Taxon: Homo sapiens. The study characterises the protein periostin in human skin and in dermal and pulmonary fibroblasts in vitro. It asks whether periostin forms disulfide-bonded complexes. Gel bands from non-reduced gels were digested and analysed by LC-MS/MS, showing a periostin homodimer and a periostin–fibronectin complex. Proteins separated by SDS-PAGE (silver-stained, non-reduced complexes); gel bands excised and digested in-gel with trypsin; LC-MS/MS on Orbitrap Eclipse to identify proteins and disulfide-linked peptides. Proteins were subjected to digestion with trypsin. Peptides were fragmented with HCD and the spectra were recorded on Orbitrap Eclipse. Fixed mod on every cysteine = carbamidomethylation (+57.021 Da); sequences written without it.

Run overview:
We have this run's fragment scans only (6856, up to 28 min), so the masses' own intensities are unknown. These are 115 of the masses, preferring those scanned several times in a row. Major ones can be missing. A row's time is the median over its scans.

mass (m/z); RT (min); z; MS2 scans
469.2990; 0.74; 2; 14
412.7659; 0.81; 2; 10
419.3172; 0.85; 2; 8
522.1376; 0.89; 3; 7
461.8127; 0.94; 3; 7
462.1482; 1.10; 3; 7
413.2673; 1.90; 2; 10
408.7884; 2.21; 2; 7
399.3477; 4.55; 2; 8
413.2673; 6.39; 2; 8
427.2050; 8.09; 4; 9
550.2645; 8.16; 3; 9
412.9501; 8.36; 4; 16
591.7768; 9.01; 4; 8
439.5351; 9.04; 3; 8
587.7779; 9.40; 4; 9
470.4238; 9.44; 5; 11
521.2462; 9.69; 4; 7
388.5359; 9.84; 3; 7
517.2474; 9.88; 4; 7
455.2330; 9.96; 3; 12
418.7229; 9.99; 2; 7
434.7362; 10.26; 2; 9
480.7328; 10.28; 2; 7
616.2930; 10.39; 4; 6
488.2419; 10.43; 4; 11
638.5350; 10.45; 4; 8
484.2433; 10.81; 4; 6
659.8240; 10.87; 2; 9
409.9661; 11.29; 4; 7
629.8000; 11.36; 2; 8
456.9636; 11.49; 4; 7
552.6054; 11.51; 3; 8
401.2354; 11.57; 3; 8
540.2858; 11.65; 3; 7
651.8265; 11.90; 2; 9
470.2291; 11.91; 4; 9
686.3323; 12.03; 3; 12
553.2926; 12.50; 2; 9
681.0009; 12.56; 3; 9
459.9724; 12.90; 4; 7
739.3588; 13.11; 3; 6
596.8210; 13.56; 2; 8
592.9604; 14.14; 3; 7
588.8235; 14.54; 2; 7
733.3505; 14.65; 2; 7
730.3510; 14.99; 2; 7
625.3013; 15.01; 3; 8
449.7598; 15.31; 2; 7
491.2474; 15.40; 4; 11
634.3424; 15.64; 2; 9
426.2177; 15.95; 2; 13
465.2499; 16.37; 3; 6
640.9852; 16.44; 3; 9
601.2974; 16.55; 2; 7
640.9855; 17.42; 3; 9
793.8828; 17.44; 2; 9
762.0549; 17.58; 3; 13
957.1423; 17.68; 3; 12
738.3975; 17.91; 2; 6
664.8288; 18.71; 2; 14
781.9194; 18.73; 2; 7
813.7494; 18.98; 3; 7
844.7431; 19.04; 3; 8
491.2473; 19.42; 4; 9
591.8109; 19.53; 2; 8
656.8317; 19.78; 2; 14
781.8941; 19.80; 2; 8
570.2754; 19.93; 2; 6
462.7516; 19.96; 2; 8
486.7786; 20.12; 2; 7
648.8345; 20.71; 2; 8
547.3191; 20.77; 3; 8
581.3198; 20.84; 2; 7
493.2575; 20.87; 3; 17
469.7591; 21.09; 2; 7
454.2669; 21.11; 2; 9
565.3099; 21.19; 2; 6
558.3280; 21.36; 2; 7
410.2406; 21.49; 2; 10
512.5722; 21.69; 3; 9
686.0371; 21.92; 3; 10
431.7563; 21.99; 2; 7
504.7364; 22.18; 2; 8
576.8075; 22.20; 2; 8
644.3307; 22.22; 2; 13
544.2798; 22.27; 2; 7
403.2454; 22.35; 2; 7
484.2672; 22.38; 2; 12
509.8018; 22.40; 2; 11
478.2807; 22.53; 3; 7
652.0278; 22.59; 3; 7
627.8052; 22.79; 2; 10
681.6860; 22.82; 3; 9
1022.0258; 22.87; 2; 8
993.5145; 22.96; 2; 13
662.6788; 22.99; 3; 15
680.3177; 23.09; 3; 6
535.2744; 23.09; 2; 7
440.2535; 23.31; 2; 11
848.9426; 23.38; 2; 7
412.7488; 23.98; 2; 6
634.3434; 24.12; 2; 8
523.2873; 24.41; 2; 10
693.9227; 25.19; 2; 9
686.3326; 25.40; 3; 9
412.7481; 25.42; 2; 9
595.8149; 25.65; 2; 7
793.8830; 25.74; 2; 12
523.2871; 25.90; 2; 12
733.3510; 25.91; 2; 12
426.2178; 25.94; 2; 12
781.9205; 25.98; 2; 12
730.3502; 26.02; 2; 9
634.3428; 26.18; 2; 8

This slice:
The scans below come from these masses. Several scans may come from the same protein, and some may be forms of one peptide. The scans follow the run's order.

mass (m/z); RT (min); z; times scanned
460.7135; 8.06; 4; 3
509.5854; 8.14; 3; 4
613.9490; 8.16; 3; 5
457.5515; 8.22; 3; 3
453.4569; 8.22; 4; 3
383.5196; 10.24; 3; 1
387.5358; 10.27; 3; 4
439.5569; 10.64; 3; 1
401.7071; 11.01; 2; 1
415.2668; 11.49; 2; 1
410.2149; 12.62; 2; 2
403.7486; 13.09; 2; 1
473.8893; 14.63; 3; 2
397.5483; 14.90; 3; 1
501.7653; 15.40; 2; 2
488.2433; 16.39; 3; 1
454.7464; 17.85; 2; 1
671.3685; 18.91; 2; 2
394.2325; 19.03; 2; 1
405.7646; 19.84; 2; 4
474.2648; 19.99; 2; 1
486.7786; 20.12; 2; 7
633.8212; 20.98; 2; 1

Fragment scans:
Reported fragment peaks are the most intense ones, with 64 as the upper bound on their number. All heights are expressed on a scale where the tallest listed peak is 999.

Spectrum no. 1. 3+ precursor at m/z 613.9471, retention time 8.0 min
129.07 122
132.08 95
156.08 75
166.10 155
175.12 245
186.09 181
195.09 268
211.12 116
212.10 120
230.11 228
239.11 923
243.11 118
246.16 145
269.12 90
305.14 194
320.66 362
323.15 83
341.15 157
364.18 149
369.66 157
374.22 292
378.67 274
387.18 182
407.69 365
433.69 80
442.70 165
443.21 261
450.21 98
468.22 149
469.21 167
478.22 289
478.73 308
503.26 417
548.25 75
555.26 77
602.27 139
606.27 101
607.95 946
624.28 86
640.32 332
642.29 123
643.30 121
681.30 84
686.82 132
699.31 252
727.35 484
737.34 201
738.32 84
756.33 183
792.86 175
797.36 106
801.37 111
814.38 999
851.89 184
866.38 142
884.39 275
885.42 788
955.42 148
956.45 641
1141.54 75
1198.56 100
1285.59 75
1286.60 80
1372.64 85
Assignments: 175.12 = y1 +R | 246.16 = y2 +A | 374.22 = y3 +Q | 503.26 = y4 +E | 640.32 = y5 +H | 320.66 = y5^2 | 727.35 = y6 +S | 364.18 = y6^2 | 814.38 = y7 +S | 407.69 = y7^2 | 885.42 = y8 +A | 443.21 = y8^2 | 956.45 = y9 +A | 478.73 = y9^2 | 1141.54 = y11 +GQ | 1198.56 = y12 +G | 1285.59 = y13 +S | 643.30 = y13^2 | 686.82 = y14^2 +S | 737.34 = y15^2 +T | 801.37 = y16^2 +Q | 851.89 = y17^2 +T | 239.11 = b2 +HT | 468.22 = b4 +QT | 555.26 = b5 +S | 642.29 = b6 +S | 699.31 = b7 +G | 756.33 = b8 +G | 378.67 = b8^2 | 884.39 = b9 +Q | 442.70 = b9^2 | 955.42 = b10 +A | 478.22 = b10^2 | 797.36 = y7-17 | 792.86 = y16-17^2 | 450.21 = b4-18 | 269.12 = b5-18^2 | 624.28 = b6-18 | 681.30 = b7-18 | 341.15 = b7-18^2 | 738.32 = b8-18 | 369.66 = b8-18^2 | 866.38 = b9-18 | 433.69 = b9-18^2 | 469.21 = b10-18^2 | 548.25 = b12-18^2 | 211.12 = a2 | 607.95 = p-18^3 | 186.09 = int. GQ | 212.10 = int. TQ-18 | 230.11 = int. TQ | 243.11 = int. GGQ | 1286.60 = y13 13C
Top hit: HTQTSSGGQAASSHEQAR
Estimated confidence: highly likely, 90%
Source protein: Filaggrin (FLG, P20930)

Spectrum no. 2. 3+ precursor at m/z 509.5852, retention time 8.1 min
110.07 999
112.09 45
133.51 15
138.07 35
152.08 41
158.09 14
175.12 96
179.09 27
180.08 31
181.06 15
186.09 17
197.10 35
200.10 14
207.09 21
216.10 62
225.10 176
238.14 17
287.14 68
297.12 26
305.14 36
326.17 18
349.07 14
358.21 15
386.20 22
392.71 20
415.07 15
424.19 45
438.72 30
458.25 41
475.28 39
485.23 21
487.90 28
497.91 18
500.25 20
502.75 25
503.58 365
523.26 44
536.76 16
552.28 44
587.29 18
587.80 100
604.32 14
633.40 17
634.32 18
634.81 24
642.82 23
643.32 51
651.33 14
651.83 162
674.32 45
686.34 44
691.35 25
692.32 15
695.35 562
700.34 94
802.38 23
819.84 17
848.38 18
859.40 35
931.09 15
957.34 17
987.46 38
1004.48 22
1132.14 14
Assignments: 175.12 = y1 +R | 475.28 = y4 +GSR | 238.14 = y4^2 | 604.32 = y5 +E | 691.35 = y6 +S | 438.72 = y8^2 +GQ | 1004.48 = y9 +Q | 502.75 = y9^2 | 552.28 = y10^2 +V | 587.80 = y11^2 +A | 651.83 = y12^2 +Q | 695.35 = y13^2 +S | 225.10 = b2 +HS | 424.19 = b4 +QA | 523.26 = b5 +V | 651.33 = b6 +Q | 326.17 = b6^2 | 158.09 = y1-17 | 458.25 = y4-17 | 587.29 = y5-17 | 674.32 = y6-17 | 802.38 = y7-17 | 859.40 = y8-17 | 987.46 = y9-17 | 642.82 = y12-18^2 | 643.32 = y12-17^2 | 686.34 = y13-18^2 | 207.09 = b2-18 | 197.10 = a2 | 503.58 = p-18^3 | 186.09 = int. QG | 200.10 = int. QA | 216.10 = int. SQ | 287.14 = int. SQA | 386.20 = int. SQAV | 110.07 = H immonium | 112.09 = R-17 immonium
Top hit: HSQAVQGQSEGSRR
Estimated confidence: almost certain, 99%
Source protein: Filaggrin (FLG, P20930)

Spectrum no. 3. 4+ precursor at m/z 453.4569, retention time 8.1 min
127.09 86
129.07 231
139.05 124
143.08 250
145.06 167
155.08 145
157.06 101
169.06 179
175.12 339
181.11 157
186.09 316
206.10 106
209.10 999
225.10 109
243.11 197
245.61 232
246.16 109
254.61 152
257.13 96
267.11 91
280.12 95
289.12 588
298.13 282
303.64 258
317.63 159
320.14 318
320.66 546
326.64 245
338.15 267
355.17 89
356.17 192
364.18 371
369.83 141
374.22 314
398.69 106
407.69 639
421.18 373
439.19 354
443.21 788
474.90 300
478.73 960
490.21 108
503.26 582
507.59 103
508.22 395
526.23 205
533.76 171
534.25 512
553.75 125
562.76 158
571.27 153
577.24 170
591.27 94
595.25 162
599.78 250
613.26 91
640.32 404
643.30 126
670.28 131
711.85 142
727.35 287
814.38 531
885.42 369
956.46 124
Assignments: 175.12 = y1 +R | 246.16 = y2 +A | 374.22 = y3 +Q | 503.26 = y4 +E | 640.32 = y5 +H | 320.66 = y5^2 | 727.35 = y6 +S | 364.18 = y6^2 | 814.38 = y7 +S | 407.69 = y7^2 | 885.42 = y8 +A | 443.21 = y8^2 | 956.46 = y9 +A | 478.73 = y9^2 | 571.27 = y11^2 +GQ | 599.78 = y12^2 +G | 643.30 = y13^2 +S | 209.10 = b2 +HA | 338.15 = b3 +E | 439.19 = b4 +T | 526.23 = b5 +S | 613.26 = b6 +S | 670.28 = b7 +G | 355.17 = y6-18^2 | 398.69 = y7-18^2 | 533.76 = y10-18^2 | 534.25 = y10-17^2 | 562.76 = y11-17^2 | 591.27 = y12-17^2 | 320.14 = b3-18 | 421.18 = b4-18 | 508.22 = b5-18 | 254.61 = b5-18^2 | 595.25 = b6-18 | 298.13 = b6-18^2 | 326.64 = b7-18^2 | 181.11 = a2 | 143.08 = int. AA | 145.06 = int. SG | 186.09 = int. GQ | 225.10 = int. SH | 243.11 = int. GGQ | 257.13 = int. GQA | 267.11 = int. HE
Top hit: HAETSSGGQAASSHEQAR
Estimated confidence: almost certain, 99%
Source protein: Filaggrin (FLG, P20930)

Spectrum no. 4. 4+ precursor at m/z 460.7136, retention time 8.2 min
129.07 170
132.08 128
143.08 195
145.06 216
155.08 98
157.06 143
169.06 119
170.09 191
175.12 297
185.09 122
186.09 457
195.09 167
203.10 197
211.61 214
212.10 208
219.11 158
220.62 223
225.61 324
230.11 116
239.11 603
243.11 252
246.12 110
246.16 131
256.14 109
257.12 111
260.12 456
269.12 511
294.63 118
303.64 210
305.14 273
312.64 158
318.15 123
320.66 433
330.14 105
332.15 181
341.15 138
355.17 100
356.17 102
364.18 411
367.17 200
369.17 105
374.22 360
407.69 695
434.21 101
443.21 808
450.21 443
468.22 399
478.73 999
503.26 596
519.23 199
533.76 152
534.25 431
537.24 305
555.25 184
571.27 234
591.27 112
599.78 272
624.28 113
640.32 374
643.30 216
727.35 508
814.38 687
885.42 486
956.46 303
Same neutral mass as scan 1, in a different charge state and at about the same time. Recurring here: scan 1's y6^2, y7, y7^2, y8, y8^2, y9, y9^2 and y13^2.
Assignments: 175.12 = y1 +R | 246.16 = y2 +A | 374.22 = y3 +Q | 503.26 = y4 +E | 640.32 = y5 +H | 320.66 = y5^2 | 727.35 = y6 +S | 364.18 = y6^2 | 814.38 = y7 +S | 407.69 = y7^2 | 885.42 = y8 +A | 443.21 = y8^2 | 956.46 = y9 +A | 478.73 = y9^2 | 571.27 = y11^2 +GQ | 599.78 = y12^2 +G | 643.30 = y13^2 +S | 369.17 = y15^4 +TS | 239.11 = b2 +HT | 367.17 = b3 +Q | 468.22 = b4 +T | 555.25 = b5 +S | 355.17 = y6-18^2 | 434.21 = y8-18^2 | 533.76 = y10-18^2 | 534.25 = y10-17^2 | 591.27 = y12-17^2 | 450.21 = b4-18 | 225.61 = b4-18^2 | 537.24 = b5-18 | 269.12 = b5-18^2 | 624.28 = b6-18 | 312.64 = b6-18^2 | 341.15 = b7-18^2 | 143.08 = int. AA | 145.06 = int. SG | 186.09 = int. GQ | 212.10 = int. TQ-18 | 230.11 = int. TQ | 243.11 = int. GGQ | 257.12 = int. GQA | 330.14 = int. SGGQ
Top hit: HTQTSSGGQAASSHEQAR
Estimated confidence: almost certain, 99%
Source protein: Filaggrin (FLG, P20930)

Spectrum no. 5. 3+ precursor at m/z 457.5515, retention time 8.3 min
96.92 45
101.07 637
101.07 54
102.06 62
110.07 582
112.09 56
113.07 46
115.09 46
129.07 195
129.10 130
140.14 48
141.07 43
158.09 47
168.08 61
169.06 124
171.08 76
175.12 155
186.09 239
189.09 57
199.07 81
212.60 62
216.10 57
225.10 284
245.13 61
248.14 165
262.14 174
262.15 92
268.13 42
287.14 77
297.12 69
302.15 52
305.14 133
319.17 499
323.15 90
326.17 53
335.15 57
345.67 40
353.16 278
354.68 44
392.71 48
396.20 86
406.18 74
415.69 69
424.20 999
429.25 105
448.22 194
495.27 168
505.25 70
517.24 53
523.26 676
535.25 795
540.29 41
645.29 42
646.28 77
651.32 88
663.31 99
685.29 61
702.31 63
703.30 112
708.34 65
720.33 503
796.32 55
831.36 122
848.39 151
Compared with scan 2, this peptide measures about 156.10 Da lighter. Shared peaks include that scan's b2, b4, b5, b6, b6^2 and y1. Moved by the same mass: that scan's y4 to 319.17 (y3 here), y5 to 448.22 (y4 here), y6 to 535.25 (y5 here), y9 to 848.39 (y8 here).
Assignments: 175.12 = y1 +R | 262.15 = y2 +S | 319.17 = y3 +G | 448.22 = y4 +E | 535.25 = y5 +S | 268.13 = y5^2 | 663.31 = y6 +Q | 720.33 = y7 +G | 848.39 = y8 +Q | 225.10 = b2 +HS | 353.16 = b3 +Q | 424.20 = b4 +A | 212.60 = b4^2 | 523.26 = b5 +V | 262.14 = b5^2 | 651.32 = b6 +Q | 326.17 = b6^2 | 708.34 = b7 +G | 354.68 = b7^2 | 158.09 = y1-17 | 245.13 = y2-17 | 302.15 = y3-17 | 216.10 = y4-17^2 | 517.24 = y5-18 | 645.29 = y6-18 | 646.28 = y6-17 | 323.15 = y6-18^2 | 702.31 = y7-18 | 703.30 = y7-17 | 831.36 = y8-17 | 415.69 = y8-18^2 | 335.15 = b3-18 | 168.08 = b3-18^2 | 406.18 = b4-18 | 505.25 = b5-18 | 345.67 = b7-18^2 | 396.20 = a4 | 495.27 = a5 | 186.09 = int. QG | 287.14 = int. SQA | 101.07 = Q immonium | 102.06 = E immonium | 110.07 = H immonium | 112.09 = R-17 immonium
Top hit: HSQAVQGQSEGSR
Estimated confidence: almost certain, 99%
Source protein: Filaggrin (FLG, P20930)

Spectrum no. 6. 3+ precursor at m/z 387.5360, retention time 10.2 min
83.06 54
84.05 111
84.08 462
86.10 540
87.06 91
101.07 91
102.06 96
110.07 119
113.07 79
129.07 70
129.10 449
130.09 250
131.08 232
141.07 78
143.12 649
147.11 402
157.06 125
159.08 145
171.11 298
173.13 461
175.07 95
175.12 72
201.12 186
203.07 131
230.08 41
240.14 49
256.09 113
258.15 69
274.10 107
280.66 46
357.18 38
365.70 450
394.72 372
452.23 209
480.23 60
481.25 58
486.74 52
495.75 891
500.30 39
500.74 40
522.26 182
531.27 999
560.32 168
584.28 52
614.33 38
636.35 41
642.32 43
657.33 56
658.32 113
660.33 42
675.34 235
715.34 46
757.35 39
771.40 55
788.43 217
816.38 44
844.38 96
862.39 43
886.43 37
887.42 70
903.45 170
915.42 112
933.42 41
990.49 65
Assignments: 147.11 = y1 +K | 560.32 = y4 +RQE | 280.66 = y4^2 | 675.34 = y5 +D | 788.43 = y6 +L | 394.72 = y6^2 | 903.45 = y7 +D | 452.23 = y7^2 | 990.49 = y8 +S | 495.75 = y8^2 | 531.27 = y9^2 +A | 171.11 = b2 +VA | 258.15 = b3 +S | 129.10 = y1-18 | 130.09 = y1-17 | 657.33 = y5-18 | 658.32 = y5-17 | 771.40 = y6-17 | 886.43 = y7-17 | 486.74 = y8-18^2 | 522.26 = y9-18^2 | 240.14 = b3-18 | 143.12 = a2 | 131.08 = int. AS-28 | 141.07 = int. AS-18 | 159.08 = int. AS | 175.07 = int. SD-28 | 203.07 = int. SD | 256.09 = int. ASD-18 | 274.10 = int. ASD | 84.05 = E-18 immonium | 84.08 = K-17 immonium | 86.10 = L/I immonium | 101.07 = Q immonium | 102.06 = E immonium
Top hit: VASDLDRQEK
Estimated confidence: almost certain, 99%
Source protein: Periplakin (PPL, O60437)

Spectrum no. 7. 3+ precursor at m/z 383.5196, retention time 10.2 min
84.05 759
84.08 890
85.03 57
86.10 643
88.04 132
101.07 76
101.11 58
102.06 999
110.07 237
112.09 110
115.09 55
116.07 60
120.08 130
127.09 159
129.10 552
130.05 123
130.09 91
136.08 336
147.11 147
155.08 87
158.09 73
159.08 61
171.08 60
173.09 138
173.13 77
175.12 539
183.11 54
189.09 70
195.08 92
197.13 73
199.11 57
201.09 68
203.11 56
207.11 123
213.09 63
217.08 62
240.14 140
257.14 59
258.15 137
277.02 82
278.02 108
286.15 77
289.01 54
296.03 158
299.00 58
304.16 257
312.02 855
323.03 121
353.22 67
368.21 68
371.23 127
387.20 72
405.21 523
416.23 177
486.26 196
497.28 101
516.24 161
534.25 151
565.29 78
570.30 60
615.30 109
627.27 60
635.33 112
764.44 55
Assignments: 175.12 = y1 +R | 304.16 = y2 +E | 405.21 = y3 +T | 203.11 = y3^2 | 534.25 = y4 +E | 258.15 = b2 +KE | 371.23 = b3 +L | 486.26 = b4 +D | 615.30 = b5 +E | 158.09 = y1-17 | 286.15 = y2-18 | 387.20 = y3-18 | 516.24 = y4-18 | 240.14 = b2-18 | 353.22 = b3-18 | 101.11 = a1 | 84.05 = E-18 immonium | 84.08 = K-17 immonium | 86.10 = L/I immonium | 88.04 = D immonium | 102.06 = E immonium | 112.09 = R-17 immonium
Top hit: KELDEETER
Estimated confidence: almost certain, 99%
Source protein: Periplakin (PPL, O60437)

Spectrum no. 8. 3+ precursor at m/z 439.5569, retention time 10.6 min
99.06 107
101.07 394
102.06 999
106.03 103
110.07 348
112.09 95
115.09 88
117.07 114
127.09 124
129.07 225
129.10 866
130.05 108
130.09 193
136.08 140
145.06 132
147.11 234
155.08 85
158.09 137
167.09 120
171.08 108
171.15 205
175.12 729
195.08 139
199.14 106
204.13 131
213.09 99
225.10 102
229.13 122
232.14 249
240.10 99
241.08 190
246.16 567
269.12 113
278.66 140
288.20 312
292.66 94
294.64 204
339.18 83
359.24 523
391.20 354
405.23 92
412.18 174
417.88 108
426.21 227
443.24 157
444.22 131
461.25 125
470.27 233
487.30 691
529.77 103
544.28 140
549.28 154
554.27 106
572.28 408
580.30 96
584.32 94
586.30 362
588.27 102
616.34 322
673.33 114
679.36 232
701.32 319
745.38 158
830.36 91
Assignments: 175.12 = y1 +R | 246.16 = y2 +A | 359.24 = y3 +I | 487.30 = y4 +Q | 616.34 = y5 +E | 745.38 = y6 +E | 444.22 = b4 | 572.28 = b5 +Q | 701.32 = b6 +E | 830.36 = b7 +E | 158.09 = y1-17 | 229.13 = y2-17 | 470.27 = y4-17 | 269.12 = b2-17 | 339.18 = b3-18 | 426.21 = b4-18 | 554.27 = b5-18 | 102.06 = a1 | 544.28 = a5 | 673.33 = a6 | 443.24 = int. RASQ | 101.07 = Q immonium | 112.09 = R-17 immonium
Top hit: ERASQEEQIAR
Estimated confidence: almost certain, 99%
Source protein: Periplakin (PPL, O60437)

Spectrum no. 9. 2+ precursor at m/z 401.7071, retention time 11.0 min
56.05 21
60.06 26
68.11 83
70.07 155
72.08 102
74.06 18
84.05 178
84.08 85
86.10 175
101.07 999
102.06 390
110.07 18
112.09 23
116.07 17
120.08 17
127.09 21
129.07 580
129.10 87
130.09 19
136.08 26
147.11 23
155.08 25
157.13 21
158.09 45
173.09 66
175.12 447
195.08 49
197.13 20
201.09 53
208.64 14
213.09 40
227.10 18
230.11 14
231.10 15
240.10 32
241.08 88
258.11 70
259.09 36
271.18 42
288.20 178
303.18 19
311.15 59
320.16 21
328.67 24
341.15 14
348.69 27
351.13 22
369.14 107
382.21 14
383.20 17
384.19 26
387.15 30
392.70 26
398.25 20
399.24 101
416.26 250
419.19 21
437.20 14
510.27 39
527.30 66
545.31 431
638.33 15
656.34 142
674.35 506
Assignments: 175.12 = y1 +R | 288.20 = y2 +L | 416.26 = y3 +Q | 545.31 = y4 +E | 674.35 = y5 +E | 129.07 = b2 +GA | 258.11 = b3 +E | 387.15 = b4 +E | 158.09 = y1-17 | 271.18 = y2-17 | 398.25 = y3-18 | 399.24 = y3-17 | 527.30 = y4-18 | 656.34 = y5-18 | 328.67 = y5-18^2 | 240.10 = b3-18 | 369.14 = b4-18 | 101.07 = a2 | 230.11 = a3 | 392.70 = p-18^2 | 173.09 = int. AE-28 | 201.09 = int. AE | 231.10 = int. EE-28 | 241.08 = int. EE-18 | 259.09 = int. EE | 84.05 = E-18 immonium | 86.10 = L/I immonium | 102.06 = E immonium | 112.09 = R-17 immonium
Top hit: GAEEQLR
Estimated confidence: almost certain, 99%
Source protein: Periplakin (PPL, O60437)

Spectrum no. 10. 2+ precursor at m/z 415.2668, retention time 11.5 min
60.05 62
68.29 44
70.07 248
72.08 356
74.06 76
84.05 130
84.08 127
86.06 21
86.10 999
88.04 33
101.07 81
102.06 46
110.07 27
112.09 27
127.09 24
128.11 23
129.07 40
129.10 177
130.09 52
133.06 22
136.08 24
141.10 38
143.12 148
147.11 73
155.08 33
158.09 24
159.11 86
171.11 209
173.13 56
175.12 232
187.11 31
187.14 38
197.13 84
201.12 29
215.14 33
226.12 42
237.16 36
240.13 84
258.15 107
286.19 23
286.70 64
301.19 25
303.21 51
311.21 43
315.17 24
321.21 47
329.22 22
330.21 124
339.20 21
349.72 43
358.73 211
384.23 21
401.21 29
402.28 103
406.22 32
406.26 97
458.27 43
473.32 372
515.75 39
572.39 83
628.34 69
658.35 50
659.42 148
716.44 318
Assignments: 175.12 = y1 +R | 303.21 = y2 +K | 402.28 = y3 +V | 473.32 = y4 +A | 237.16 = y4^2 | 572.39 = y5 +V | 286.70 = y5^2 | 659.42 = y6 +S | 330.21 = y6^2 | 716.44 = y7 +G | 358.73 = y7^2 | 171.11 = b2 +LG | 258.15 = b3 +S | 158.09 = y1-17 | 286.19 = y2-17 | 321.21 = y6-18^2 | 349.72 = y7-18^2 | 240.13 = b3-18 | 339.20 = b4-18 | 143.12 = a2 | 406.26 = p-18^2 | 159.11 = int. SV-28 | 187.11 = int. SV | 315.17 = int. GSVA | 60.05 = S immonium | 72.08 = V immonium | 84.08 = K-17 immonium | 86.10 = L/I immonium | 112.09 = R-17 immonium
Top hit: LGSVAVKR
Estimated confidence: almost certain, 99%
Source protein: Periplakin (PPL, O60437)

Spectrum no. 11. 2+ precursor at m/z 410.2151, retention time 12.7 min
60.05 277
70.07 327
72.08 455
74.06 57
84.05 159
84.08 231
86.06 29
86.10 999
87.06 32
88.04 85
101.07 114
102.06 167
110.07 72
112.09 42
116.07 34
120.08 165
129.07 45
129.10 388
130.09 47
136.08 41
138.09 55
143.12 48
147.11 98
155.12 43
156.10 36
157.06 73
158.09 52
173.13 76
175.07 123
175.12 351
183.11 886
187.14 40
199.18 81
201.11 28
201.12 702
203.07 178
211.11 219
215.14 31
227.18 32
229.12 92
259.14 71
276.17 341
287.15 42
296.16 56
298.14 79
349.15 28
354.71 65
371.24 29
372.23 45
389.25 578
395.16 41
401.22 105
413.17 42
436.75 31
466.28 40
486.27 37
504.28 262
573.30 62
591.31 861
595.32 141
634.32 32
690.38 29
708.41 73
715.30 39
Assignments: 175.12 = y1 +R | 276.17 = y2 +T | 389.25 = y3 +L | 504.28 = y4 +D | 591.31 = y5 +S | 296.16 = y5^2 | 690.38 = y6 +V | 229.12 = b2 +EV | 158.09 = y1-17 | 259.14 = y2-17 | 371.24 = y3-18 | 372.23 = y3-17 | 486.27 = y4-18 | 573.30 = y5-18 | 287.15 = y5-18^2 | 211.11 = b2-18 | 298.14 = b3-18 | 413.17 = b4-18 | 102.06 = a1 | 201.12 = a2 | 175.07 = int. SD-28 | 187.14 = int. LT-28 | 203.07 = int. SD | 215.14 = int. LT | 60.05 = S immonium | 72.08 = V immonium | 74.06 = T immonium | 84.05 = E-18 immonium | 86.10 = L/I immonium | 88.04 = D immonium | 112.09 = R-17 immonium
Top hit: EVSDLTR
Estimated confidence: almost certain, 99%
Source protein: Periplakin (PPL, O60437)

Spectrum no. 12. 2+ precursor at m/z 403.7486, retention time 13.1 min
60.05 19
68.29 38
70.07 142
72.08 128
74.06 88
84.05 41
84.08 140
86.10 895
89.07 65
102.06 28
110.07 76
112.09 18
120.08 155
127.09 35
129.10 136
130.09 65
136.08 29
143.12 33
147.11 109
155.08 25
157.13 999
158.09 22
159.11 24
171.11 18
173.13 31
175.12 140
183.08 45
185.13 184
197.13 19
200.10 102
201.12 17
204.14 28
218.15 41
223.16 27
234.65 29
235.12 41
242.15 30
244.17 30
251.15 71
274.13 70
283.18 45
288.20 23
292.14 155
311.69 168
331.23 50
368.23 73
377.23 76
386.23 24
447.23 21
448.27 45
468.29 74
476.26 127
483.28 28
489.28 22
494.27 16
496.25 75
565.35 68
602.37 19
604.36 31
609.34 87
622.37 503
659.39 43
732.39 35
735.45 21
Assignments: 147.11 = y1 +K | 218.15 = y2 +A | 331.23 = y3 +L | 468.29 = y4 +H | 234.65 = y4^2 | 565.35 = y5 +P | 283.18 = y5^2 | 622.37 = y6 +G | 311.69 = y6^2 | 735.45 = y7 +I | 368.23 = y7^2 | 185.13 = b2 +AI | 242.15 = b3 +G | 476.26 = b5 +PH | 129.10 = y1-18 | 130.09 = y1-17 | 201.12 = y2-17 | 157.13 = a2 | 448.27 = a5 | 127.09 = int. GP-28 | 143.12 = int. IG-28 | 155.08 = int. GP | 171.11 = int. IG | 223.16 = int. HL-28 | 235.12 = int. PH | 251.15 = int. HL | 292.14 = int. GPH | 70.07 = P immonium | 84.08 = K-17 immonium | 86.10 = L/I immonium | 110.07 = H immonium
Top hit: AIGPHLAK
Estimated confidence: almost certain, 99%
Source protein: Periplakin (PPL, O60437)

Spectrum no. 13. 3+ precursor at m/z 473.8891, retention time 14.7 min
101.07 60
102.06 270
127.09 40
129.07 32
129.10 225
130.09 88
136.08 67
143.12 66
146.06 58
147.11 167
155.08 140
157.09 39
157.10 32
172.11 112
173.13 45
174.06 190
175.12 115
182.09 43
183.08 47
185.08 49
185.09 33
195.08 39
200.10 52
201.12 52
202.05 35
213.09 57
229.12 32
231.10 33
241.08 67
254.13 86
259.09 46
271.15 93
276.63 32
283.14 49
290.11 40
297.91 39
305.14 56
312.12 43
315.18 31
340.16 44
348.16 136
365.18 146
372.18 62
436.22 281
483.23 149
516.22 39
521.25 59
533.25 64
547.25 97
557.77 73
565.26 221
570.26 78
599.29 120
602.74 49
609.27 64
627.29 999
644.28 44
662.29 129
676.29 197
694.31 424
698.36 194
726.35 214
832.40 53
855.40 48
Assignments: 147.11 = y1 +K | 365.18 = y2 +W[+31.9898] | 436.22 = y3 +A | 565.26 = y4 +E | 694.31 = y5 +E | 271.15 = b2 +NR | 483.23 = b4 +PD | 570.26 = b5 +S | 627.29 = b6 +G | 726.35 = b7 +V | 855.40 = b8 +E | 129.10 = y1-18 | 130.09 = y1-17 | 348.16 = y2-17 | 547.25 = y4-18 | 676.29 = y5-18 | 254.13 = b2-17 | 276.63 = b5-18^2 | 609.27 = b6-18 | 305.14 = b6-18^2 | 599.29 = a6 | 698.36 = a7 | 157.10 = int. GV | 185.09 = int. PD-28 | 201.12 = int. VE-28 | 213.09 = int. PD | 229.12 = int. VE | 231.10 = int. EE-28 | 241.08 = int. EE-18 | 259.09 = int. EE | 290.11 = int. AW[+31.9898] | 102.06 = E immonium
Top hit: NRPDSGVEEAW[+31.9898]K
Estimated confidence: highly likely, 90%
Source protein: Periplakin (PPL, O60437)

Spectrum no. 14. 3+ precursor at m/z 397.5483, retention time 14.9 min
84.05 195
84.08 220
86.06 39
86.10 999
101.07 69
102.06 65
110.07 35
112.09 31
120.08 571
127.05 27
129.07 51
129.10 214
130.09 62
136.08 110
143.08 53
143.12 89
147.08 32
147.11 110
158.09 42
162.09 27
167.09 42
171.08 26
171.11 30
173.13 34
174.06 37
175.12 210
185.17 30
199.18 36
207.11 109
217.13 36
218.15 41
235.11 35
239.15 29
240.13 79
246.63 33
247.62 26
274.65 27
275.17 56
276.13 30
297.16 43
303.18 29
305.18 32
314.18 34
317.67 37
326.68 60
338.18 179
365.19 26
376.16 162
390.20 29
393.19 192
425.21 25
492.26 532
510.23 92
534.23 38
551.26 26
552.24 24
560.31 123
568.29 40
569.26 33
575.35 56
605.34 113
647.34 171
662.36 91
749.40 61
Assignments: 175.12 = y1 +R | 393.19 = y2 +W[+31.9898] | 492.26 = y3 +V | 246.63 = y3^2 | 605.34 = y4 +L | 303.18 = y4^2 | 662.36 = y5 +G | 749.40 = y6 +S | 314.18 = b3 +QKG | 158.09 = y1-17 | 376.16 = y2-17 | 239.15 = b2-18 | 240.13 = b2-17 | 297.16 = b3-17 | 425.21 = b4-17 | 568.29 = b6-18 | 569.26 = b6-17 | 101.07 = a1 | 143.12 = int. GL-28 | 171.11 = int. GL | 84.05 = Q-17 immonium | 84.08 = K-17 immonium | 86.10 = L/I immonium | 112.09 = R-17 immonium
Top hit: QKGQSGLVW[+31.9898]R
Estimated confidence: highly likely, 90%
Source protein: Filaggrin (FLG, P20930)

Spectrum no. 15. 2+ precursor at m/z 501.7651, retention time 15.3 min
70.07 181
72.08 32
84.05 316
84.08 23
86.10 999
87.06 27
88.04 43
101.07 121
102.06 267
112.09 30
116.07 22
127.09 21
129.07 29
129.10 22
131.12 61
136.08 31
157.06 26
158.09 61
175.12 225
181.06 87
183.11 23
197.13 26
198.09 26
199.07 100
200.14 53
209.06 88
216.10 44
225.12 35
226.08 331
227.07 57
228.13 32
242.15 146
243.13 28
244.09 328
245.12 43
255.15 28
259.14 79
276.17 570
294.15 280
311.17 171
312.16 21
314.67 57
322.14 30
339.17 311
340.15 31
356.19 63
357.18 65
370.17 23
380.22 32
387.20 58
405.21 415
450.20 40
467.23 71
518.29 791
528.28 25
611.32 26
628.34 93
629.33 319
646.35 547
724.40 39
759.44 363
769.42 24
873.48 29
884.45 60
Assignments: 175.12 = y1 +R | 276.17 = y2 +T | 405.21 = y3 +E | 518.29 = y4 +L | 646.35 = y5 +Q | 759.44 = y6 +L | 380.22 = y6^2 | 873.48 = y7 +N | 244.09 = b2 +Q[+0.9840]N | 357.18 = b3 +L | 158.09 = y1-17 | 259.14 = y2-17 | 387.20 = y3-18 | 628.34 = y5-18 | 629.33 = y5-17 | 314.67 = y5-18^2 | 226.08 = b2-18 | 227.07 = b2-17 | 339.17 = b3-18 | 340.15 = b3-17 | 467.23 = b4-18 | 102.06 = a1 | 216.10 = a2 | 200.14 = int. NL-28 | 225.12 = int. LE-18 | 228.13 = int. NL | 242.15 = int. LQ | 243.13 = int. LE | 356.19 = int. NLQ | 84.05 = E-18 immonium | 86.10 = L/I immonium | 87.06 = N immonium | 101.07 = Q immonium | 112.09 = R-17 immonium
Top hit: Q[+0.9840]NLQLETR
Estimated confidence: more likely than not, 75%
Also possible: QN[+0.9840]LQLETR, less likely, 20%
Positional isomers that this scan does not fully resolve.
Source protein: Periplakin (PPL, O60437)

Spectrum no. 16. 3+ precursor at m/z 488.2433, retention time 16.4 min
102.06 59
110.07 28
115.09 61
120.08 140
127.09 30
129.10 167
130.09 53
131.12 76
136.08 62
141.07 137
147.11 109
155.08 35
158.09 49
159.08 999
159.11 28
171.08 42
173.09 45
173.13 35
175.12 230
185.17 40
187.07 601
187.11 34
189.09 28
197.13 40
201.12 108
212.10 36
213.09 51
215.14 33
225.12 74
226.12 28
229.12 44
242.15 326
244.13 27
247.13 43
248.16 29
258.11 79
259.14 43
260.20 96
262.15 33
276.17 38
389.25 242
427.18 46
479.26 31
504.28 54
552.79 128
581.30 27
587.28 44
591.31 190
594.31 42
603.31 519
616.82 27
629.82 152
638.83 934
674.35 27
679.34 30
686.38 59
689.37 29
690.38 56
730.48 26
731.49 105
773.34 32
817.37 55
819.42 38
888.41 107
Relative to scan 11, the neutral mass is about 643.29 Da heavier. The peaks in common include that scan's y1, y2, y3, y4, y5 and y6.
Assignments: 175.12 = y1 +R | 276.17 = y2 +T | 389.25 = y3 +L | 504.28 = y4 +D | 591.31 = y5 +S | 690.38 = y6 +V | 819.42 = y7 +E | 552.79 = y9^2 +ER | 603.31 = y10^2 +T | 638.83 = y11^2 +A | 674.35 = y12^2 +A | 187.07 = b2 +DA | 258.11 = b3 +A | 773.34 = b7 | 158.09 = y1-17 | 259.14 = y2-17 | 244.13 = y4-17^2 | 479.26 = y8-18^2 | 594.31 = y10-18^2 | 629.82 = y11-18^2 | 159.08 = a2 | 155.08 = int. AT-18 | 159.11 = int. VS-28 | 173.09 = int. AT | 187.11 = int. VS | 197.13 = int. LT-18 | 201.12 = int. EV-28 | 215.14 = int. LT | 229.12 = int. EV | 102.06 = E immonium
Top hit: DAATEREVSDLTR
Estimated confidence: almost certain, 99%
Source protein: Periplakin (PPL, O60437)

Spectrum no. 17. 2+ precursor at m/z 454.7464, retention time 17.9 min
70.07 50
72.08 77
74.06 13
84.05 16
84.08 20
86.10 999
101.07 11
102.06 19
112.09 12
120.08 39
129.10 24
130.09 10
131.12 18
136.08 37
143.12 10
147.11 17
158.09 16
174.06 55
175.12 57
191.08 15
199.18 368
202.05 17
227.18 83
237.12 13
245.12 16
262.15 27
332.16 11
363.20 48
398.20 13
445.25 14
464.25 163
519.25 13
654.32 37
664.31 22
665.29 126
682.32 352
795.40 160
Assignments: 175.12 = y1 +R | 262.15 = y2 +S | 363.20 = y3 +T | 464.25 = y4 +T | 682.32 = y5 +W[+31.9898] | 795.40 = y6 +L | 398.20 = y6^2 | 227.18 = b2 +LL | 445.25 = b3 +W[+31.9898] | 158.09 = y1-17 | 245.12 = y2-17 | 664.31 = y5-18 | 665.29 = y5-17 | 199.18 = a2 | 332.16 = int. LW[+31.9898] | 74.06 = T immonium | 86.10 = L/I immonium | 112.09 = R-17 immonium
Top hit: LLW[+31.9898]TTSR
Estimated confidence: highly likely, 90%
Source protein: Junction plakoglobin (JUP, P14923) (or a close relative)

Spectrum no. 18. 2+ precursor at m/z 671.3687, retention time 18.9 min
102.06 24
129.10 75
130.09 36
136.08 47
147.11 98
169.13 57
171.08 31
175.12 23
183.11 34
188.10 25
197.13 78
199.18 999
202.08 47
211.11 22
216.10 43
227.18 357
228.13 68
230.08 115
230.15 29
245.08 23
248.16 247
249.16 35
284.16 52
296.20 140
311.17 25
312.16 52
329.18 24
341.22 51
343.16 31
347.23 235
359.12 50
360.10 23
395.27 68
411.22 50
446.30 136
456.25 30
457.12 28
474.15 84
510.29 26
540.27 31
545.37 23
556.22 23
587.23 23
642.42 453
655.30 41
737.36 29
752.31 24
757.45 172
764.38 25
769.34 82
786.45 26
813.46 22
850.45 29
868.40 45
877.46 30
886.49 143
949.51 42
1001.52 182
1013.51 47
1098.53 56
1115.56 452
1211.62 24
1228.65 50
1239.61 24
Assignments: 147.11 = y1 +K | 248.16 = y2 +T | 347.23 = y3 +V | 446.30 = y4 +V | 545.37 = y5 +V | 642.42 = y6 +P | 757.45 = y7 +D | 886.49 = y8 +E | 1001.52 = y9 +D | 1115.56 = y10 +N | 1228.65 = y11 +L | 227.18 = b2 +LL | 341.22 = b3 +N | 456.25 = b4 +D | 129.10 = y1-18 | 130.09 = y1-17 | 230.15 = y2-18 | 1098.53 = y10-17 | 1211.62 = y11-17 | 199.18 = a2 | 169.13 = int. PV-28 | 197.13 = int. PV | 202.08 = int. ND-28 | 228.13 = int. LN | 230.08 = int. ND | 245.08 = int. DE | 296.20 = int. PVV | 312.16 = int. DPV | 343.16 = int. LND | 359.12 = int. NDE | 360.10 = int. DED | 395.27 = int. PVVV | 411.22 = int. DPVV | 474.15 = int. NDED | 102.06 = E immonium
Top hit: LLNDEDPVVVTK
Estimated confidence: almost certain, 99%
Source protein: Junction plakoglobin (JUP, P14923)

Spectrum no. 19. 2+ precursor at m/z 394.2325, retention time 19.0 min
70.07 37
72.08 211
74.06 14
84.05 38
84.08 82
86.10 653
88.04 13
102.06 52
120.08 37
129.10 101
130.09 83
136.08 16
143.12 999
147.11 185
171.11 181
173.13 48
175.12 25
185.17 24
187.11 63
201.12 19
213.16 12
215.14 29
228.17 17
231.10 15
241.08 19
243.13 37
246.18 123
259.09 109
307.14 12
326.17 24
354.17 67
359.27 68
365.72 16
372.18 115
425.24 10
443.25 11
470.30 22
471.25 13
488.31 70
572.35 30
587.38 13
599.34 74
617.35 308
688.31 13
Assignments: 147.11 = y1 +K | 246.18 = y2 +V | 359.27 = y3 +L | 488.31 = y4 +E | 617.35 = y5 +E | 365.72 = y6^2 +L | 171.11 = b2 +GL | 129.10 = y1-18 | 130.09 = y1-17 | 228.17 = y2-18 | 470.30 = y4-18 | 599.34 = y5-18 | 143.12 = a2 | 185.17 = int. LV-28 | 213.16 = int. LV | 215.14 = int. LE-28 | 231.10 = int. EE-28 | 241.08 = int. EE-18 | 243.13 = int. LE | 259.09 = int. EE | 354.17 = int. LEE-18 | 372.18 = int. LEE | 471.25 = int. EELV | 72.08 = V immonium | 84.05 = E-18 immonium | 84.08 = K-17 immonium | 86.10 = L/I immonium | 102.06 = E immonium
Top hit: GLEELVK
Estimated confidence: almost certain, 99%
Source protein: Filamin-B (FLNB, O75369)

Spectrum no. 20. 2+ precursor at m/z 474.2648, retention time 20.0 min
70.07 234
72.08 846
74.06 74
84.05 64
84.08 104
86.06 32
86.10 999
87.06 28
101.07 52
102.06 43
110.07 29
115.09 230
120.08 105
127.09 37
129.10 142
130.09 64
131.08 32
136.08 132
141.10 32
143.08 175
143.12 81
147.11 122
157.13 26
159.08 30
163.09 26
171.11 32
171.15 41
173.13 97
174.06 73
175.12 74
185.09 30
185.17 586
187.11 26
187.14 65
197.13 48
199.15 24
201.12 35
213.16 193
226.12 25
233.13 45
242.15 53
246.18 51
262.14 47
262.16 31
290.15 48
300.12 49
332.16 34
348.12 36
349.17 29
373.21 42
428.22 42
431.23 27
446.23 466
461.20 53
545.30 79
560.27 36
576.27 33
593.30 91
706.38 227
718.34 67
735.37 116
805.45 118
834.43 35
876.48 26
Assignments: 147.11 = y1 +K | 262.14 = y2 +D | 349.17 = y3 +S | 446.23 = y4 +P | 545.30 = y5 +V | 735.37 = y6 +W[+3.9949] | 834.43 = y7 +V | 213.16 = b2 +LV | 129.10 = y1-18 | 130.09 = y1-17 | 428.22 = y4-18 | 718.34 = y6-17 | 185.17 = a2 | 185.09 = int. PS | 197.13 = int. VP | 262.16 = int. VW[+3.9949]-28 | 290.15 = int. VW[+3.9949] | 300.12 = int. PSD | 70.07 = P immonium | 72.08 = V immonium | 84.08 = K-17 immonium | 86.10 = L/I immonium
Top hit: LVW[+3.9949]VPSDK
Estimated confidence: highly likely, 90%
Source protein: Myosin-9 (MYH9, P35579)

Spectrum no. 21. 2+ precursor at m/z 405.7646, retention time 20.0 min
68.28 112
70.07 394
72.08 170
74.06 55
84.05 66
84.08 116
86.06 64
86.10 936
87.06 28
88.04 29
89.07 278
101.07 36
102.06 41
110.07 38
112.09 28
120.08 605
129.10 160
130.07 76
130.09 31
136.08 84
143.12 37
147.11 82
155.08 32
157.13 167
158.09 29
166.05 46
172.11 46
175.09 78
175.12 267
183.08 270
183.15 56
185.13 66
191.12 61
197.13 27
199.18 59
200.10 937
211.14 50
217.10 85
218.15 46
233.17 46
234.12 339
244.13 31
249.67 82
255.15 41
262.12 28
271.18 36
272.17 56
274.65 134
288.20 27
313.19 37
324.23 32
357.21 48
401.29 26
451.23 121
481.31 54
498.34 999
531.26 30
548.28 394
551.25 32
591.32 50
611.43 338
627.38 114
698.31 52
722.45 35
Assignments: 175.12 = y1 +R | 288.20 = y2 +L | 401.29 = y3 +I | 498.34 = y4 +P | 249.67 = y4^2 | 611.43 = y5 +I | 200.10 = b2 +AQ | 313.19 = b3 +I | 158.09 = y1-17 | 271.18 = y2-17 | 481.31 = y4-17 | 722.45 = y6-17 | 183.08 = b2-17 | 172.11 = a2 | 183.15 = int. IP-28 | 211.14 = int. IP | 324.23 = int. IPI | 70.07 = P immonium | 84.05 = Q-17 immonium | 86.10 = L/I immonium | 101.07 = Q immonium | 112.09 = R-17 immonium
Top hit: AQIPILR
Estimated confidence: more likely than not, 70%
Also possible: AQILPIR, less likely, 10%; something else, less likely, 20%
Different peptides fit this precursor.
Source protein: Apolipoprotein B-100 (APOB, P04114), if the peptide is right

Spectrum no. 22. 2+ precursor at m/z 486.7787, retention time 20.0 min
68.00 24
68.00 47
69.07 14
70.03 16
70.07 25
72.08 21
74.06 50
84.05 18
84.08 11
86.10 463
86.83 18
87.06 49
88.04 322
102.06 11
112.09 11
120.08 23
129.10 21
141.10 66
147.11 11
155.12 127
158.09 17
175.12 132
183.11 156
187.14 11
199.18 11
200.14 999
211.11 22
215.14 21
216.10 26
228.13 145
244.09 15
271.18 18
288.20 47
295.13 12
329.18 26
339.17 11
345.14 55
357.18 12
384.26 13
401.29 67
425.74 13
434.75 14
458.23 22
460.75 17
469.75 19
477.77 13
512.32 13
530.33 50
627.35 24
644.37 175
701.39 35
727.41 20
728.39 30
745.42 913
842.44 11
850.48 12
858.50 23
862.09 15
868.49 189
Assignments: 175.12 = y1 +R | 288.20 = y2 +L | 401.29 = y3 +L | 530.33 = y4 +E | 644.37 = y5 +N | 745.42 = y6 +T | 858.50 = y7 +I | 228.13 = b2 +NI | 329.18 = b3 +T | 158.09 = y1-17 | 271.18 = y2-17 | 384.26 = y3-17 | 512.32 = y4-18 | 627.35 = y5-17 | 727.41 = y6-18 | 728.39 = y6-17 | 211.11 = b2-17 | 87.06 = a1 | 200.14 = a2 | 477.77 = p-18^2 | 187.14 = int. IT-28 | 215.14 = int. IT | 216.10 = int. TN | 244.09 = int. NE | 339.17 = int. NEL-18 | 345.14 = int. TNE | 357.18 = int. NEL | 458.23 = int. ITNE | 74.06 = T immonium | 84.05 = E-18 immonium | 86.10 = L/I immonium | 102.06 = E immonium | 112.09 = R-17 immonium
Top hit: NITNELLR
Estimated confidence: almost certain, 99%
Source protein: Periplakin (PPL, O60437)

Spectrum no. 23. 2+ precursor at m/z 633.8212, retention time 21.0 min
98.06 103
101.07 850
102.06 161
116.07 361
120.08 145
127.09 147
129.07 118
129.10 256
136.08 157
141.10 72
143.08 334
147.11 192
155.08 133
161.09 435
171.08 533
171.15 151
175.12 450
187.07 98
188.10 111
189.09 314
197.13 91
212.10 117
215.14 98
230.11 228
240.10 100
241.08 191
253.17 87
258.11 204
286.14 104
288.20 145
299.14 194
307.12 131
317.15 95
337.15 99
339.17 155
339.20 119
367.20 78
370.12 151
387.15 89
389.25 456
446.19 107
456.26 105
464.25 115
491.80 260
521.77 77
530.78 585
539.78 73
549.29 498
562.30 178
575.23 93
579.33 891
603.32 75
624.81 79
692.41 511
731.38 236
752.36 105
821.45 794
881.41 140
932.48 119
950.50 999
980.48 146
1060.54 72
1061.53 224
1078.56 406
Assignments: 175.12 = y1 +R | 288.20 = y2 +L | 389.25 = y3 +T | 579.33 = y4 +W[+3.9949] | 692.41 = y5 +I | 821.45 = y6 +E | 950.50 = y7 +E | 1078.56 = y8 +Q | 539.78 = y8^2 | 189.09 = b2 +ST | 317.15 = b3 +Q | 446.19 = b4 +E | 575.23 = b5 +E | 562.30 = y4-17 | 932.48 = y7-18 | 1060.54 = y8-18 | 1061.53 = y8-17 | 530.78 = y8-18^2 | 171.08 = b2-18 | 299.14 = b3-18 | 161.09 = a2 | 624.81 = p-18^2 | 197.13 = int. TL-18 | 212.10 = int. TQ-18 | 215.14 = int. TL | 230.11 = int. TQ | 240.10 = int. QE-18 | 258.11 = int. QE | 387.15 = int. QEE | 101.07 = Q immonium | 102.06 = E immonium
Top hit: STQEEIW[+3.9949]TLR
Estimated confidence: highly likely, 90%
Source protein: Periplakin (PPL, O60437)

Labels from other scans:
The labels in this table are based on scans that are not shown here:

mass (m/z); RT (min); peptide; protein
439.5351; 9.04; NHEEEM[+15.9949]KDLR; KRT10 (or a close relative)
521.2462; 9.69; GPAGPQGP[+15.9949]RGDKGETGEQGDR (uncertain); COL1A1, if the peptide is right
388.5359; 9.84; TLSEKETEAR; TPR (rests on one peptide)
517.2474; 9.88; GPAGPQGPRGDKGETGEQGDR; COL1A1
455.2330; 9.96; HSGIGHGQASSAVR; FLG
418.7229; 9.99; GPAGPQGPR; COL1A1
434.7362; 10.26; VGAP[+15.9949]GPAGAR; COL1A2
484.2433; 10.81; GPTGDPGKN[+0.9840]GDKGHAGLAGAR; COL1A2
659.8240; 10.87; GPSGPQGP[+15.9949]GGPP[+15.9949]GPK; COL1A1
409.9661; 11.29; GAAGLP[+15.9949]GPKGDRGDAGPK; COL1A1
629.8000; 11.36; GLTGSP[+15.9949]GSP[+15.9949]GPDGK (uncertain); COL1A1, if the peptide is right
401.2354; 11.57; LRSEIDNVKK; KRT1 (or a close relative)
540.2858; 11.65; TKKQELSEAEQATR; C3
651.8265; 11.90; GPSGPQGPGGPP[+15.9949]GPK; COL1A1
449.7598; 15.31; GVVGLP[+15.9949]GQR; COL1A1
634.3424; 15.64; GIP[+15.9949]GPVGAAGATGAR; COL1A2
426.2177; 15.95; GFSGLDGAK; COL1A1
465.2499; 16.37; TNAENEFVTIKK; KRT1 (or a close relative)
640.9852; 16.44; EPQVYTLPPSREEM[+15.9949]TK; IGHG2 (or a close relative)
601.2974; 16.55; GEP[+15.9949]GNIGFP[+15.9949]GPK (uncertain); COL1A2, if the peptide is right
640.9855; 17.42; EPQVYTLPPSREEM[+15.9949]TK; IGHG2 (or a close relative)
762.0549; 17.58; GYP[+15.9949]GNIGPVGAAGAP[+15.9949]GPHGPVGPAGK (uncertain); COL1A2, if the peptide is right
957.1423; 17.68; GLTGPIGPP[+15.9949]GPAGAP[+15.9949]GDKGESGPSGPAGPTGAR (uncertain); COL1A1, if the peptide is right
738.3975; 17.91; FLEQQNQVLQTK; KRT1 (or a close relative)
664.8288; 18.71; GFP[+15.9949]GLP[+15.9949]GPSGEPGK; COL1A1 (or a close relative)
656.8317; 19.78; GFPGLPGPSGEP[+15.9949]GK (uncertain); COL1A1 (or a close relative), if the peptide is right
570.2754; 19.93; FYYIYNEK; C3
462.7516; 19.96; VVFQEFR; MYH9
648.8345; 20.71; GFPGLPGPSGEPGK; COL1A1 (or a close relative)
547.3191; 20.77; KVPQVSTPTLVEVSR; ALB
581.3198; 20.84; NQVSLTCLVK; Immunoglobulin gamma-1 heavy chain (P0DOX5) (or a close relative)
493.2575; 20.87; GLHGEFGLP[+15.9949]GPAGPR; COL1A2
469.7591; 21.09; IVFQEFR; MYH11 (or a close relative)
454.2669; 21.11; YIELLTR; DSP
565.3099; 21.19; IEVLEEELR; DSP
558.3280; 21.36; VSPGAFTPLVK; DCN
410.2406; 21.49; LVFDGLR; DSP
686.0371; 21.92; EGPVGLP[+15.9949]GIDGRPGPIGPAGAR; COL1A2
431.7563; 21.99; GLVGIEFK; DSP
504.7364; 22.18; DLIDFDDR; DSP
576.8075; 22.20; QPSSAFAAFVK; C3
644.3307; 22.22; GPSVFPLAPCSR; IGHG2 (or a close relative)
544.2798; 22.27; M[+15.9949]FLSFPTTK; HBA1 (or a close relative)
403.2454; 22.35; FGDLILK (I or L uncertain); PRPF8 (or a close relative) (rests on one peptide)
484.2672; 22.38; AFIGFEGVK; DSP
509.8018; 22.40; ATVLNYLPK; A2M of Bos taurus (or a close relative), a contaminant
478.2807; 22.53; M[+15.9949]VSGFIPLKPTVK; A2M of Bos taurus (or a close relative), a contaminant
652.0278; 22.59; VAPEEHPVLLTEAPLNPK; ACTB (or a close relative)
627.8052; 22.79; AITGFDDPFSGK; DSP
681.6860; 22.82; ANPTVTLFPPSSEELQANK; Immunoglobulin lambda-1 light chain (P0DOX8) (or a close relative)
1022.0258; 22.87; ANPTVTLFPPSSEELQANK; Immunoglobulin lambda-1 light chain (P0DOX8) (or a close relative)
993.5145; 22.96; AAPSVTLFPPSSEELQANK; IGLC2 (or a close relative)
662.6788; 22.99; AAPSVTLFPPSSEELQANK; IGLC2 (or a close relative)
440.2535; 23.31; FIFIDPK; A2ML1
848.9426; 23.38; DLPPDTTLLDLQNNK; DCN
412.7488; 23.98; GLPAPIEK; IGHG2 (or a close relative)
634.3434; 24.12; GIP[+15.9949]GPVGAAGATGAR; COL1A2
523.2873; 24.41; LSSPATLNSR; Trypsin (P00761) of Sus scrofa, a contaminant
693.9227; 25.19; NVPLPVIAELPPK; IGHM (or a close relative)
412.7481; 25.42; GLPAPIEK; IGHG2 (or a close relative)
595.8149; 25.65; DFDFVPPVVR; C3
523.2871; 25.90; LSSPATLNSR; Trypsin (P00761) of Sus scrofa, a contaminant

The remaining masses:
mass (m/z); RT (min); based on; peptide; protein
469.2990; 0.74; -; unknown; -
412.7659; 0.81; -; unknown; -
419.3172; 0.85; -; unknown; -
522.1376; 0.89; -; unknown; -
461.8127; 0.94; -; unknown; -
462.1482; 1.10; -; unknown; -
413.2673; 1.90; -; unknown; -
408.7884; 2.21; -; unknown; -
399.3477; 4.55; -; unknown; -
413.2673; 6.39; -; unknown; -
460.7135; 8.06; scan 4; HTQTSSGGQAASSHEQAR; FLG
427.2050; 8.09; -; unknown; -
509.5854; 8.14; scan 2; HSQAVQGQSEGSRR; FLG
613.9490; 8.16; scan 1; HTQTSSGGQAASSHEQAR; FLG
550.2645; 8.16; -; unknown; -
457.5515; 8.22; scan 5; HSQAVQGQSEGSR; FLG
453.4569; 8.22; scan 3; HAETSSGGQAASSHEQAR; FLG
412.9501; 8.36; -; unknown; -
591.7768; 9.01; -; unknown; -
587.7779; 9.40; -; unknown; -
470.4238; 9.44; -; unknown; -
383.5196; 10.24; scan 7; KELDEETER; PPL
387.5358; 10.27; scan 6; VASDLDRQEK; PPL
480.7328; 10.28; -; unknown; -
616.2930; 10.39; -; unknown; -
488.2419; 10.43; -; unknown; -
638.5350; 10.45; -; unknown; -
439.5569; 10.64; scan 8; ERASQEEQIAR; PPL
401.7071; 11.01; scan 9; GAEEQLR; PPL
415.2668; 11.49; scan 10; LGSVAVKR; PPL
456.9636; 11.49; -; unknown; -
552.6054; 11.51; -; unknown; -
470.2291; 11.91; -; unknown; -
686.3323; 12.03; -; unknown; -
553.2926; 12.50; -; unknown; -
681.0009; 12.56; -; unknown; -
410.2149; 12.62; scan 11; EVSDLTR; PPL
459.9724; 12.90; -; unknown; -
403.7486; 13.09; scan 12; AIGPHLAK; PPL
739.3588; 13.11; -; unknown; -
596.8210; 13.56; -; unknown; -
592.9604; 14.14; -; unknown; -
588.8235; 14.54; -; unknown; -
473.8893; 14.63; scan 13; NRPDSGVEEAW[+31.9898]K; PPL
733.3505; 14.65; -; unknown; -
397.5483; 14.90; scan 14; QKGQSGLVW[+31.9898]R; FLG
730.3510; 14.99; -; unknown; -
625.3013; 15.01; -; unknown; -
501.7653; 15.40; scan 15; Q[+0.9840]NLQLETR (site uncertain); PPL
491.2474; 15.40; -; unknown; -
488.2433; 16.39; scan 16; DAATEREVSDLTR; PPL
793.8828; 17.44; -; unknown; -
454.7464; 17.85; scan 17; LLW[+31.9898]TTSR; JUP (or a close relative)
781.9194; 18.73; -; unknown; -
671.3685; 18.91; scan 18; LLNDEDPVVVTK; JUP
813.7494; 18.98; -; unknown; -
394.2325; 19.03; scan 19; GLEELVK; FLNB
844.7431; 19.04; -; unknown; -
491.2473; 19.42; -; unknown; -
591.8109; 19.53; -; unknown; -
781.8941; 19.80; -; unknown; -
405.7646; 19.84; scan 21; AQIPILR (uncertain); APOB, if the peptide is right
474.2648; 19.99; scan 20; LVW[+3.9949]VPSDK; MYH9
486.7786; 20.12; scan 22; NITNELLR; PPL
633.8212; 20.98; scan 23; STQEEIW[+3.9949]TLR; PPL
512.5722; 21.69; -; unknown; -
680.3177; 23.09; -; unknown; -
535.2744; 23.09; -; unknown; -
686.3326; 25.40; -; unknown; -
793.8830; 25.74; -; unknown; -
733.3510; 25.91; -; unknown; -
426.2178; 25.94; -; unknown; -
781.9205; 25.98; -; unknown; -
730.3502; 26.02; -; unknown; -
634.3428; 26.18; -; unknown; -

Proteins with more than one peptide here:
- Scans 1, 2, 3, 4, 5 and 14: 5 peptides of Filaggrin (FLG, P20930). These scans cover residues 1009-1026, 2630-2647, 2870-2883 and 3966-3975 of its 4061 residues.
- Scans 6, 7, 8, 9, 10, 11, 12, 13, 15, 16, 22 and 23: 12 peptides of Periplakin (PPL, O60437). These scans cover residues 177-184, 514-523, 551-558, 883-894, 897-905, 915-924, 1123-1135, 1204-1210, 1328-1338, 1573-1580 and 1640-1647 of its 1756 residues.
- Scans 17 and 18: 2 peptides of Junction plakoglobin (JUP, P14923). These scans cover residues 150-161 and 327-333 of its 745 residues. 1 of the peptides could also come from a close relative.